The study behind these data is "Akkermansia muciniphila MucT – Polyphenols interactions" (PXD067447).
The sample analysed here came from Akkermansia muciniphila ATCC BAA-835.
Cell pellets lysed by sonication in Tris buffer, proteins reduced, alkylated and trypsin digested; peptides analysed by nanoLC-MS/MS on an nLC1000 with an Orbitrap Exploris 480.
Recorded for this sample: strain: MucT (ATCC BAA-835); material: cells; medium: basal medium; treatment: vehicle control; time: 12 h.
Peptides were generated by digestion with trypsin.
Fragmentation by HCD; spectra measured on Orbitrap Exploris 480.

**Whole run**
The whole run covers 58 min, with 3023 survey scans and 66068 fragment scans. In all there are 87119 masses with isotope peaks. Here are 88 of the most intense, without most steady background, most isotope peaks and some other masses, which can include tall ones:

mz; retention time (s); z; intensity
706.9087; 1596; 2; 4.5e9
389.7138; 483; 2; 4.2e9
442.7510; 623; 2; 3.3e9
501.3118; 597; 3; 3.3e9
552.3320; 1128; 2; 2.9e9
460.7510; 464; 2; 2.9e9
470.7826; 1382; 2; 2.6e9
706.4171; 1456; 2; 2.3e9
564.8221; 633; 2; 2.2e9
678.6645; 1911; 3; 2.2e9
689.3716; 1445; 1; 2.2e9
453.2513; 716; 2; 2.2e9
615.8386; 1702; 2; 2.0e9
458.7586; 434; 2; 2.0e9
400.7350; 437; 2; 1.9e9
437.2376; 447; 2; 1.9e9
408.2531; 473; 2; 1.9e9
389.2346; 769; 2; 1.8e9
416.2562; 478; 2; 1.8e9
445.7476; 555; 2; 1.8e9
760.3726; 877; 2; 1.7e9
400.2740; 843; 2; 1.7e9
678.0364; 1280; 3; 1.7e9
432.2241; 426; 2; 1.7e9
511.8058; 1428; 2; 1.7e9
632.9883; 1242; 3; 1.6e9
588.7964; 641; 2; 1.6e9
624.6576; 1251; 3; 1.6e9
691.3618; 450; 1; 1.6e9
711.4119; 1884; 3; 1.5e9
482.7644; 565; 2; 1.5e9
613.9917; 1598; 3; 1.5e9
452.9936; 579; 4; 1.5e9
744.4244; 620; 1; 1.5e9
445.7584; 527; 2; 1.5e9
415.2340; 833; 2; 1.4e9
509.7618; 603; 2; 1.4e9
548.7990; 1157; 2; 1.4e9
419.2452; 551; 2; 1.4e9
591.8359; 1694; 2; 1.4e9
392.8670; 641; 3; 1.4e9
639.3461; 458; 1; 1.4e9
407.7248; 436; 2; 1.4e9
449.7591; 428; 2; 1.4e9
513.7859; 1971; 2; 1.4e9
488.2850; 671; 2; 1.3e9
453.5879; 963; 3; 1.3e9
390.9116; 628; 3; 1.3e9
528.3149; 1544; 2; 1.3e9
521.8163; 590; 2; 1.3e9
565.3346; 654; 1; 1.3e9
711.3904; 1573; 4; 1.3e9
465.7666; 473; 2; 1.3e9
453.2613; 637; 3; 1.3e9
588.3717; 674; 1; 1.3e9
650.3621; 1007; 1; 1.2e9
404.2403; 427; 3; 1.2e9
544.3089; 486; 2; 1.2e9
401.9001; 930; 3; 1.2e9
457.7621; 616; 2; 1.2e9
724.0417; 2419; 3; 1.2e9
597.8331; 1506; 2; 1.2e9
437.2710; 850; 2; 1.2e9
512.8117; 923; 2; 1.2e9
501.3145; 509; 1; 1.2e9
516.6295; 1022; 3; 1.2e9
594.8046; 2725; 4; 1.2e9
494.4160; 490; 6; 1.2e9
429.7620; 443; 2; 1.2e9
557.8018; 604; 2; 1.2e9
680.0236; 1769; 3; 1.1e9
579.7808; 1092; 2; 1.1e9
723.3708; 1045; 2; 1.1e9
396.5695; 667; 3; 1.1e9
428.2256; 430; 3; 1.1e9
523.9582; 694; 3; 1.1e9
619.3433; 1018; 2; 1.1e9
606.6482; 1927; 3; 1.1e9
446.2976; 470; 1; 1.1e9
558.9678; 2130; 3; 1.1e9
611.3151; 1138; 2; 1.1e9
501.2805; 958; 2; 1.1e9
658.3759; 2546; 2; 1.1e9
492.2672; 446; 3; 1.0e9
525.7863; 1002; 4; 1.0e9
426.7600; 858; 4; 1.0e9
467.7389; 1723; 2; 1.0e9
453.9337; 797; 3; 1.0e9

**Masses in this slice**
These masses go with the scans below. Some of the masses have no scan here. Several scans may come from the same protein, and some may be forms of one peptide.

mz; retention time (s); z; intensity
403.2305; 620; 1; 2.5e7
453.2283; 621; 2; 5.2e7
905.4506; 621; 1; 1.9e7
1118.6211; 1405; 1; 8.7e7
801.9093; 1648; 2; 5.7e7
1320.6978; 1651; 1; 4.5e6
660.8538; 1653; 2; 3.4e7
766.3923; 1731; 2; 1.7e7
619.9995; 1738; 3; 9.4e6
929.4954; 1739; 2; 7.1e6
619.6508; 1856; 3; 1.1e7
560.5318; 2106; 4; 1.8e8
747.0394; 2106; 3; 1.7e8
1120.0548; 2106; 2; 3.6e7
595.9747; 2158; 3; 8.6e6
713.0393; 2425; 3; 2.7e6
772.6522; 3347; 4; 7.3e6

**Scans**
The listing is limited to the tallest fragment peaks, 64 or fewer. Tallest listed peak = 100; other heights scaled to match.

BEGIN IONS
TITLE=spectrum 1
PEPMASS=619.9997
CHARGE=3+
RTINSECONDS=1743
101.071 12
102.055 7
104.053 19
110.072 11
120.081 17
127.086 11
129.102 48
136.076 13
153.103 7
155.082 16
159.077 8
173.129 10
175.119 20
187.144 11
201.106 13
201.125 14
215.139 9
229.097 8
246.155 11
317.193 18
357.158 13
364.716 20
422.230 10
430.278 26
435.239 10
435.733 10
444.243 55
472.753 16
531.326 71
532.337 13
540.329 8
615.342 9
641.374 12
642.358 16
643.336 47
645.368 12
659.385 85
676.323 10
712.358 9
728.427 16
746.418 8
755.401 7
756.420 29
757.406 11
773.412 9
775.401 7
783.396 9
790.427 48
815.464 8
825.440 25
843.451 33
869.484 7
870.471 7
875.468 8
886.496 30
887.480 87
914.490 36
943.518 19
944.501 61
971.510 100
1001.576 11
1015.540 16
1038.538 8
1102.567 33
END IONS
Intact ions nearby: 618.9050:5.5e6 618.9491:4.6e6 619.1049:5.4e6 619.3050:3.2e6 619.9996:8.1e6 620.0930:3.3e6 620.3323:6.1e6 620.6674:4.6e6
Top candidate: GIRVNCISAGPMQTLAAR - 99%
Protein: Enoyl-[acyl-carrier-protein] reductase [NADH] (Amuc_1642, B2UM18)
Matched peaks:
175.119,y1
246.155,y2
317.193,y3
430.278,y4
531.326,y5
659.385,y6
790.427,y7
887.480,y8
444.243,y8++
944.501,y9
472.753,y9++
1015.540,y10
1102.567,y11
540.329,b5
643.336,b6
756.420,b7
843.451,b8
422.230,b8++
914.490,b9
971.510,b10
641.374,y6-H2O
642.358,y6-NH3
435.239,y8-H2O++
435.733,y8-NH3++
153.103,b2-H2O
825.440,b8-H2O
615.342,a6
728.427,a7
886.496,a9
943.518,a10
127.086,internal-GP-CO
155.082,internal-GP
159.077,internal-SA
173.129,internal-IS-CO
187.144,internal-TL-CO
201.125,internal-IS
215.139,internal-TL
357.158,internal-PMQ
101.071,immonium Q
104.053,immonium M

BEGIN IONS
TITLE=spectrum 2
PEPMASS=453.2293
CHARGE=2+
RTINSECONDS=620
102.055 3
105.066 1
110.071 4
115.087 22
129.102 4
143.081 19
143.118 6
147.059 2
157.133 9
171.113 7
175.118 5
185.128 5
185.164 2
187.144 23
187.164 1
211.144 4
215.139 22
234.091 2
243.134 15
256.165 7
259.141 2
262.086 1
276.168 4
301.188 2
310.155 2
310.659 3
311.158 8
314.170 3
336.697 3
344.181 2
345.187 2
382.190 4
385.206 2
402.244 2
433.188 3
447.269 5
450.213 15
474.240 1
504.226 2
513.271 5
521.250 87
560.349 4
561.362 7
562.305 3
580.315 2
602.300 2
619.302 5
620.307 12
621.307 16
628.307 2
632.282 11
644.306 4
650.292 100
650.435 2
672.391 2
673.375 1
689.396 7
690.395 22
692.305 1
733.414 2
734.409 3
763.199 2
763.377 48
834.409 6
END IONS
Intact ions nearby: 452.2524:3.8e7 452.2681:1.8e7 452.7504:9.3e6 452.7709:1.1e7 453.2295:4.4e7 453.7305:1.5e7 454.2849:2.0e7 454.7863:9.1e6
Top candidate: AALEAC(pam)TR - 90%
Protein: Enoyl-[acyl-carrier-protein] reductase [NADH] (Amuc_1642, B2UM18)
Matched peaks:
175.118,y1
276.168,y2
450.213,y3
521.250,y4
650.292,y5
763.377,y6
382.190,y6++
834.409,y7
143.081,b2
256.165,b3
385.206,b4
259.141,y2-NH3
433.188,y3-NH3
504.226,y4-NH3
632.282,y5-H2O
115.087,a2
157.133,internal-AL-CO
185.128,internal-AL
215.139,internal-LE-CO
243.134,internal-LE
314.170,internal-ALE
102.055,immonium E

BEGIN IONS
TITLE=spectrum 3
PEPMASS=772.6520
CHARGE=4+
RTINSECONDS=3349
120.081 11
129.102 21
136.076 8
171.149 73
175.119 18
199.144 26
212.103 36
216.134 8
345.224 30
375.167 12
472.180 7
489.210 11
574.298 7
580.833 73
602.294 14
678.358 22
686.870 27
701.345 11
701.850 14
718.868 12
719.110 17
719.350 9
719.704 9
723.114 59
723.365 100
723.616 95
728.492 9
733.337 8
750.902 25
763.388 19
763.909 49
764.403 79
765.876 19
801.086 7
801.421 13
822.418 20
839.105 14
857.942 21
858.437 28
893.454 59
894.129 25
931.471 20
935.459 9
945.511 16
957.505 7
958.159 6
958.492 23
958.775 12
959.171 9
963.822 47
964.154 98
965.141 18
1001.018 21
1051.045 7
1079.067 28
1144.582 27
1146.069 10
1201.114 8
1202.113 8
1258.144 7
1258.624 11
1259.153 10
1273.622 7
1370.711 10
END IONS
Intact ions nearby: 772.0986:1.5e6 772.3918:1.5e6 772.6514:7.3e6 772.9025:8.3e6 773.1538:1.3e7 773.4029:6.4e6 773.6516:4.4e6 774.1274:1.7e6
Top candidate: VVPNYNLMGVSKAALEACTRYLAYDLGR - 99%
Protein: Enoyl-[acyl-carrier-protein] reductase [NADH] (Amuc_1642, B2UM18)
Matched peaks:
175.119,y1
345.224,y3
701.345,y12++
765.876,y13++
822.418,y14++
857.942,y15++
893.454,y16++
957.505,y17++
1001.018,y18++
1079.067,y20++
719.704,y20+++
1144.582,y21++
763.388,y21+++
1201.114,y22++
801.086,y22+++
1258.144,y23++
839.105,y23+++
963.822,y26+++
723.114,y26++++
199.144,b2
931.471,b8
678.358,b13-H2O++
1051.045,b20-NH3++
171.149,a2
375.167,internal-PNY
489.210,internal-PNYN
602.294,internal-PNYNL
733.337,internal-PNYNLM
136.076,immonium Y
701.850,y12++ 13C
723.365,y26++++ 13C
723.616,y26++++ 13C2
801.421,y22+++ 13C
858.437,y15++ 13C
964.154,y26+++ 13C

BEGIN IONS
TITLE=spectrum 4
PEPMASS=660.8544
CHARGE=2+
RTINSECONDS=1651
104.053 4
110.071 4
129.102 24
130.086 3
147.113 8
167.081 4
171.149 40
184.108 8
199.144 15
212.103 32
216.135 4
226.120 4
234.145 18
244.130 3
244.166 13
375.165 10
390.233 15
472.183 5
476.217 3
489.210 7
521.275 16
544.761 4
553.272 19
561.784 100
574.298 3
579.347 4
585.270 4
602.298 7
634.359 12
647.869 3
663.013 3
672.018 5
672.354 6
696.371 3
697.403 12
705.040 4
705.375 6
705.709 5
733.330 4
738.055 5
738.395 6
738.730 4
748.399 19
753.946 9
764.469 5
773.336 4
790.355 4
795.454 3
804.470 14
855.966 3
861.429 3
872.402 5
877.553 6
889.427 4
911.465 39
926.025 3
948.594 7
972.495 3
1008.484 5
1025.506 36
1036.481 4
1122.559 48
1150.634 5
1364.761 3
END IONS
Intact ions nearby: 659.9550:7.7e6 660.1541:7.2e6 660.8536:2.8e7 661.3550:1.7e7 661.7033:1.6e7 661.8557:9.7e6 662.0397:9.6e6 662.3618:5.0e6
Top candidate: VVPNYNLMGVSK - 99%
Protein: Enoyl-[acyl-carrier-protein] reductase [NADH] (Amuc_1642, B2UM18)
Matched peaks:
147.113,y1
234.145,y2
390.233,y4
521.275,y5
634.359,y6
748.399,y7
911.465,y8
1025.506,y9
1122.559,y10
561.784,y10++
199.144,b2
129.102,y1-H2O
130.086,y1-NH3
216.135,y2-H2O
1008.484,y9-NH3
553.272,y10-NH3++
171.149,a2
184.108,internal-PN-CO
212.103,internal-PN
226.120,internal-GVS-H2O
244.130,internal-GVS
375.165,internal-PNY
489.210,internal-PNYN
733.330,internal-PNYNLM
104.053,immonium M

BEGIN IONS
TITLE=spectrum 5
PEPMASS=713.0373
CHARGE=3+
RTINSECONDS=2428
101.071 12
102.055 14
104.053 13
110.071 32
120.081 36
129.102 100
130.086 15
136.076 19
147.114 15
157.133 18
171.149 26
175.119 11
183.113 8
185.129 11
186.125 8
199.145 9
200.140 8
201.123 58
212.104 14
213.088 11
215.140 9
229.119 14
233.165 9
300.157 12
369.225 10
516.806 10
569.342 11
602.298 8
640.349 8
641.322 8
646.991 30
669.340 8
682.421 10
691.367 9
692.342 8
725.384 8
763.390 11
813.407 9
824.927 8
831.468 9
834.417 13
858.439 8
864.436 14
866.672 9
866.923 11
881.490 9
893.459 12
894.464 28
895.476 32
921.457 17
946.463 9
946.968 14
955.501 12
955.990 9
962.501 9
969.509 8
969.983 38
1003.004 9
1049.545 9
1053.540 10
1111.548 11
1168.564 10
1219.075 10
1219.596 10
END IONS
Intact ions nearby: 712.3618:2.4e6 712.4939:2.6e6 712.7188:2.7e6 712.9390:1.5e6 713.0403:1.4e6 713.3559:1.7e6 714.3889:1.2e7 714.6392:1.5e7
Against scan 3, this peptide measures about 950.49 Da lighter. Recurring here: scan 3's b2 and y1. Shifted by that mass, divided by the ion's charge: scan 3's y26+++ to 646.991 (y18+++ here).
Top candidate: VVPNYN(deam)LMGVSKAALEACTR - 75%; else VVPN(deam)YNLMGVSKAALEACTR - 5%
Same sequence; the site is what is uncertain.
Protein: Enoyl-[acyl-carrier-protein] reductase [NADH] (Amuc_1642, B2UM18)
Matched peaks (first sequence):
175.119,y1
692.342,y6
834.417,y8
1049.545,y10
725.384,y14++
864.436,y16++
921.457,y17++
969.983,y18++
646.991,y18+++
199.145,b2
171.149,a2
102.055,immonium E
104.053,immonium M
136.076,immonium Y

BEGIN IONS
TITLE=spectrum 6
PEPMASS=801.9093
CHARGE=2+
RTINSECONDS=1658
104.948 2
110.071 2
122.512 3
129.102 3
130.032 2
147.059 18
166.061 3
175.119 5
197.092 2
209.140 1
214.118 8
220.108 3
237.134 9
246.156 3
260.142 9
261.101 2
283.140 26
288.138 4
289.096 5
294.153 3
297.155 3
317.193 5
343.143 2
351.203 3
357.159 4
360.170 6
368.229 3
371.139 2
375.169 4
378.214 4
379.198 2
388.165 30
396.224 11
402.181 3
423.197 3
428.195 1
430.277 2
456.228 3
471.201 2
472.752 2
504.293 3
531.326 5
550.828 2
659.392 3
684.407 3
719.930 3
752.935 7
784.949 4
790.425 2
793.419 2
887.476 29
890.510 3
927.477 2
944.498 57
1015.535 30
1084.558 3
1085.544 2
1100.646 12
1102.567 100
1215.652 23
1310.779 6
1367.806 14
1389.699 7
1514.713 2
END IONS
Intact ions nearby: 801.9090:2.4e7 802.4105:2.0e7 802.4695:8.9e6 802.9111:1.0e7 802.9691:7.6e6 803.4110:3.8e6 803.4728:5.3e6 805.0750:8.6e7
Relative to scan 1, this peptide measures about 255.17 Da lighter. The peaks in common include that scan's y4, y5, y7, y8, y9, y9++, y10 and y11. Shifted by that mass: scan 1's b6 to 388.165 (b3 here).
Top candidate: VNC(pam)ISAGPMQTLAAR - 90%
Protein: Enoyl-[acyl-carrier-protein] reductase [NADH] (Amuc_1642, B2UM18)
Matched peaks:
175.119,y1
246.156,y2
317.193,y3
430.277,y4
531.326,y5
790.425,y7
887.476,y8
944.498,y9
472.752,y9++
1015.535,y10
1102.567,y11
1215.652,y12
1389.699,y13
214.118,b2
388.165,b3
927.477,y9-NH3
1084.558,y11-H2O
1085.544,y11-NH3
197.092,b2-NH3
371.139,b3-NH3
360.170,a3
260.142,internal-C(pam)I-CO
261.101,internal-NC(pam)-CO
288.138,internal-C(pam)I
289.096,internal-NC(pam)
357.159,internal-PMQ
375.169,internal-C(pam)IS
402.181,internal-NC(pam)I

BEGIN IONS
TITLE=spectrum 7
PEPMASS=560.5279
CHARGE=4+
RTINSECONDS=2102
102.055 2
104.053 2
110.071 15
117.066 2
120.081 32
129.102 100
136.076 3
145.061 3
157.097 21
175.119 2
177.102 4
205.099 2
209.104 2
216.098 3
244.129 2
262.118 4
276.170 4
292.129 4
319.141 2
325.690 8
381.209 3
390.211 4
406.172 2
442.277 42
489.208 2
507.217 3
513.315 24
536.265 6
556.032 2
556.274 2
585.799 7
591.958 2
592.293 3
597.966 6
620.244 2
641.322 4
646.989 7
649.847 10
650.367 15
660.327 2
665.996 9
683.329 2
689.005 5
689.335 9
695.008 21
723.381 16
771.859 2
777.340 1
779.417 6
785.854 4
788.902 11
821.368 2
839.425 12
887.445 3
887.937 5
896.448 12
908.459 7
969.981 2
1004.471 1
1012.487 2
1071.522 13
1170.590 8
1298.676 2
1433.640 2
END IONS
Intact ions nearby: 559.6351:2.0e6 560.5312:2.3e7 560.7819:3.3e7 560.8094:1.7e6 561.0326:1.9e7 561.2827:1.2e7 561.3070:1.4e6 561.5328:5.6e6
Top candidate: GVSGFNTMFKVYEEHAPLGR - 99%
Protein: Enoyl-[acyl-carrier-protein] reductase [NADH] (Amuc_1642, B2UM18)
Matched peaks:
175.119,y1
442.277,y4
513.315,y5
325.690,y6++
779.417,y7
390.211,y7++
908.459,y8
1071.522,y9
536.265,y9++
1170.590,y10
585.799,y10++
1298.676,y11
649.847,y11++
723.381,y12++
788.902,y13++
839.425,y14++
896.448,y15++
597.966,y15+++
969.981,y16++
646.989,y16+++
665.996,y17+++
695.008,y18+++
157.097,b2
244.129,b3
689.005,b19+++
381.209,y7-H2O++
887.445,y15-H2O++
887.937,y15-NH3++
129.102,a2
556.032,prec-H2O++++
556.274,prec-NH3++++
117.066,internal-SG-CO
145.061,internal-SG
177.102,internal-GF-CO
205.099,internal-GF
209.104,internal-HA
216.098,internal-NT
262.118,internal-FN
276.170,internal-FK
292.129,internal-SGF
319.141,internal-GFN
406.172,internal-SGFN
102.055,immonium E
104.053,immonium M
110.071,immonium H
120.081,immonium F
136.076,immonium Y
689.335,b19+++ 13C

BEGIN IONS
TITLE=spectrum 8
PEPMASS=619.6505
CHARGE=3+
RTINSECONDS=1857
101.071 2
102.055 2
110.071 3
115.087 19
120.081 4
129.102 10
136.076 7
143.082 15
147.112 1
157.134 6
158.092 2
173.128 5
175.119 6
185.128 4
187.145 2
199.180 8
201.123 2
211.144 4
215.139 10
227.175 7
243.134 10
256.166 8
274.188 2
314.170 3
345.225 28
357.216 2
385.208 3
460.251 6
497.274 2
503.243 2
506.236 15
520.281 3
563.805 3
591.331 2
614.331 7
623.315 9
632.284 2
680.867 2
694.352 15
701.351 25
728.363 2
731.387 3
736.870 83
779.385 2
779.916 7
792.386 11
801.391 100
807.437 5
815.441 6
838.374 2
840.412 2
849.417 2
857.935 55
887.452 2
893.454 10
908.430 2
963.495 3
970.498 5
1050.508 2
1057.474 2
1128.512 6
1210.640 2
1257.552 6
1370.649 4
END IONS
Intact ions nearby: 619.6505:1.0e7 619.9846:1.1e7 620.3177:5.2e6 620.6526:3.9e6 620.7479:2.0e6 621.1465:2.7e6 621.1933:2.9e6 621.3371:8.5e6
Compared with scan 2, the neutral mass is about 951.49 Da heavier. Shared peaks include that scan's b2, b3, b4 and y1. Shifted by that mass, divided by the ion's charge: scan 2's y6++ to 857.935 (y14++ here).
Top candidate: AALEAC(pam)TRYLAYDLGR - 90%
Protein: Enoyl-[acyl-carrier-protein] reductase [NADH] (Amuc_1642, B2UM18)
Matched peaks:
175.119,y1
345.225,y3
460.251,y4
623.315,y5
694.352,y6
807.437,y7
970.498,y8
563.805,y9++
614.331,y10++
701.351,y11++
736.870,y12++
801.391,y13++
857.935,y14++
893.454,y15++
143.082,b2
256.166,b3
385.208,b4
1050.508,b9
158.092,y1-NH3
728.363,y12-NH3++
792.386,y13-H2O++
849.417,y14-NH3++
115.087,a2
357.216,a4
157.134,internal-AL-CO
185.128,internal-AL
215.139,internal-LE-CO
243.134,internal-LE
314.170,internal-ALE
503.243,internal-AC(pam)TR
102.055,immonium E
136.076,immonium Y

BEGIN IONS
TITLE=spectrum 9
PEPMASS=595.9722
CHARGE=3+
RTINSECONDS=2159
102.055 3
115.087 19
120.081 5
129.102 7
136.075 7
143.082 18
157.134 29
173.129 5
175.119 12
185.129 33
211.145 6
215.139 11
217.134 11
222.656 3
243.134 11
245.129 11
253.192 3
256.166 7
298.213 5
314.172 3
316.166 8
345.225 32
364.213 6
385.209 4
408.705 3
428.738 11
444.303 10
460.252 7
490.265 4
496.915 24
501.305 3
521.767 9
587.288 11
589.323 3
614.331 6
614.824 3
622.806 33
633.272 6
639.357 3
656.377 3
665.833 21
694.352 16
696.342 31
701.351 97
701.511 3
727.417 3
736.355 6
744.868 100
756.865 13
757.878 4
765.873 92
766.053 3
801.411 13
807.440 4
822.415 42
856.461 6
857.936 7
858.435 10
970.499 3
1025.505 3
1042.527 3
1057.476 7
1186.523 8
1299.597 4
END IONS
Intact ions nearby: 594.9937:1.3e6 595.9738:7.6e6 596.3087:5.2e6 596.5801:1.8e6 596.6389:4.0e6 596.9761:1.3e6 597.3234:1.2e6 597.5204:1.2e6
Relative to scan 8, this peptide measures about 71.03 Da lighter. The peaks in common include scan 8's b4, y1, y3, y4, y6, y7, y8 and y10++. Shifted by that mass, divided by the ion's charge: scan 8's y11++ to 665.833, y12++ to 701.351, y13++ to 765.873, y14++ to 822.415, y15++ to 857.936.
Top candidate: AALEACTRYLAYDLGR - 99%
Protein: Enoyl-[acyl-carrier-protein] reductase [NADH] (Amuc_1642, B2UM18)
Matched peaks:
175.119,y1
345.225,y3
460.252,y4
694.352,y6
807.440,y7
970.499,y8
614.331,y10++
665.833,y11++
701.351,y12++
765.873,y13++
822.415,y14++
857.936,y15++
143.082,b2
256.166,b3
385.209,b4
408.705,b8++
756.865,y13-H2O++
115.087,a2
215.139,internal-LE-CO
243.134,internal-LE
314.172,internal-ALE
102.055,immonium E
136.075,immonium Y
858.435,y15++ 13C
Probably mixed in: ALLPFAMADEAPDIRR, 3+, precursor 595.98. Ions: b2 185.129, b3 298.213, y3 444.303, y6 727.417, y7 856.461, y9 1042.527

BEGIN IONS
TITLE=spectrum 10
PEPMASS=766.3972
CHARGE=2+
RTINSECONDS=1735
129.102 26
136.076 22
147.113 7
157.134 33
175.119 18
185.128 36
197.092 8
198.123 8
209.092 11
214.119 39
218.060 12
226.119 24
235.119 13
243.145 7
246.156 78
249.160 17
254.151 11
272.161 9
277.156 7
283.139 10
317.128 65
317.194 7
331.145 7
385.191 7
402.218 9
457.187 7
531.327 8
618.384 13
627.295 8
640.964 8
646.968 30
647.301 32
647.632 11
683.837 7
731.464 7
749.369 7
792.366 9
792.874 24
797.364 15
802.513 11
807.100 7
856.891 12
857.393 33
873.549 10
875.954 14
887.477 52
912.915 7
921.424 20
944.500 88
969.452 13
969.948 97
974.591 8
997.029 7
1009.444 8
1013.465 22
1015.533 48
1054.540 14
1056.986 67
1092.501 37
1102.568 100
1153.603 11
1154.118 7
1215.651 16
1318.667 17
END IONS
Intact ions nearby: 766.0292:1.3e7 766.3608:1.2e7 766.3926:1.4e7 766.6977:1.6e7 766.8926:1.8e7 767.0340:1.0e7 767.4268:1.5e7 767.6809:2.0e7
Relative to scan 6, the neutral mass is about 71.02 Da lighter. Shared peaks include that scan's y2, y3, y5, y8, y9, y10, y11 and y12. Shifted by that mass: scan 6's y13 to 1318.667.
Top candidate: VNCISAGPMQTLAAR - 90%
Protein: Enoyl-[acyl-carrier-protein] reductase [NADH] (Amuc_1642, B2UM18)
Matched peaks:
175.119,y1
246.156,y2
317.194,y3
531.327,y5
887.477,y8
944.500,y9
1015.533,y10
1102.568,y11
1215.651,y12
1318.667,y13
214.119,b2
317.128,b3
197.092,b2-NH3
627.295,b7-H2O
226.119,internal-AGP
254.151,internal-ISA-H2O
272.161,internal-ISA
331.145,internal-NCI

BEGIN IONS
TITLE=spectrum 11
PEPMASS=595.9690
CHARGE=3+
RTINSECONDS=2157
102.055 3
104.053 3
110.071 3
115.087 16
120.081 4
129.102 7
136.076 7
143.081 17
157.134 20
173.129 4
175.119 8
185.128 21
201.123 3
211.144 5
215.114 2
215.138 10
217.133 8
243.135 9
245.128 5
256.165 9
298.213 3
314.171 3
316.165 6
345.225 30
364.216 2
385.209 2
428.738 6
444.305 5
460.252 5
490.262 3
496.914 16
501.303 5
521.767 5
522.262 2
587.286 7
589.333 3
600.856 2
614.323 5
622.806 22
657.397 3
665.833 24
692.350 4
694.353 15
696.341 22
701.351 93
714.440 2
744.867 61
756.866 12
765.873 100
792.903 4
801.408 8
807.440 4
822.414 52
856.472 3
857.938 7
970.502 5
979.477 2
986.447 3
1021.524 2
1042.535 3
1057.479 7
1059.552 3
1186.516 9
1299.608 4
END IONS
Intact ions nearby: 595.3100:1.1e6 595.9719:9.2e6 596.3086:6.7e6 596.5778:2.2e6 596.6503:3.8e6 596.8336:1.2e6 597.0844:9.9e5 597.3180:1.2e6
The same precursor as scan 9 and at about the same time. The peaks in common include scan 9's y7, y8, y10++, y11++, y12++, y13++, y14++ and y15++.
Top candidate: AALEACTRYLAYDLGR - 99%
Protein: Enoyl-[acyl-carrier-protein] reductase [NADH] (Amuc_1642, B2UM18)
Matched peaks:
175.119,y1
345.225,y3
460.252,y4
694.353,y6
807.440,y7
970.502,y8
614.323,y10++
665.833,y11++
701.351,y12++
765.873,y13++
822.414,y14++
857.938,y15++
143.081,b2
256.165,b3
385.209,b4
215.114,y2-NH3
692.350,y12-H2O++
756.866,y13-H2O++
115.087,a2
157.134,internal-AL-CO
185.128,internal-AL
215.138,internal-LE-CO
243.135,internal-LE
314.171,internal-ALE
102.055,immonium E
136.076,immonium Y

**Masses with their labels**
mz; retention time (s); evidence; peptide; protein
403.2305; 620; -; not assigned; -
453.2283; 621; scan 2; AALEAC(pam)TR; Enoyl-[acyl-carrier-protein] reductase [NADH] (B2UM18)
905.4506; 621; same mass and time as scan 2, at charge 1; AALEAC(pam)TR; Enoyl-[acyl-carrier-protein] reductase [NADH] (B2UM18)
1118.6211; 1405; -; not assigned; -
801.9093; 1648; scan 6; VNC(pam)ISAGPMQTLAAR; Enoyl-[acyl-carrier-protein] reductase [NADH] (B2UM18)
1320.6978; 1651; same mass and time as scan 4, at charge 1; VVPNYNLMGVSK; Enoyl-[acyl-carrier-protein] reductase [NADH] (B2UM18)
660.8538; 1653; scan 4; VVPNYNLMGVSK; Enoyl-[acyl-carrier-protein] reductase [NADH] (B2UM18)
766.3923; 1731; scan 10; VNCISAGPMQTLAAR; Enoyl-[acyl-carrier-protein] reductase [NADH] (B2UM18)
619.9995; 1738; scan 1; GIRVNCISAGPMQTLAAR; Enoyl-[acyl-carrier-protein] reductase [NADH] (B2UM18)
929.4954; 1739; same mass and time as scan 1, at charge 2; GIRVNCISAGPMQTLAAR; Enoyl-[acyl-carrier-protein] reductase [NADH] (B2UM18)
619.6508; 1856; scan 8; AALEAC(pam)TRYLAYDLGR; Enoyl-[acyl-carrier-protein] reductase [NADH] (B2UM18)
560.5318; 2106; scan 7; GVSGFNTMFKVYEEHAPLGR; Enoyl-[acyl-carrier-protein] reductase [NADH] (B2UM18)
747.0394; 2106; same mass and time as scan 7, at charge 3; GVSGFNTMFKVYEEHAPLGR; Enoyl-[acyl-carrier-protein] reductase [NADH] (B2UM18)
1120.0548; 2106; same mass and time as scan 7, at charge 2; GVSGFNTMFKVYEEHAPLGR; Enoyl-[acyl-carrier-protein] reductase [NADH] (B2UM18)
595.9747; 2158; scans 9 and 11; AALEACTRYLAYDLGR; Enoyl-[acyl-carrier-protein] reductase [NADH] (B2UM18)
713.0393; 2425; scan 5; VVPNYN(deam)LMGVSKAALEACTR (site uncertain); Enoyl-[acyl-carrier-protein] reductase [NADH] (B2UM18)
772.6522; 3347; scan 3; VVPNYNLMGVSKAALEACTRYLAYDLGR; Enoyl-[acyl-carrier-protein] reductase [NADH] (B2UM18)

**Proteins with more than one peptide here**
- Scans 1, 2, 3, 4, 5, 6, 7, 8, 9, 10 and 11: 8 peptides of Enoyl-[acyl-carrier-protein] reductase [NADH] (Amuc_1642, B2UM18). These scans cover residues 155-182 and 185-222 of its 260 residues.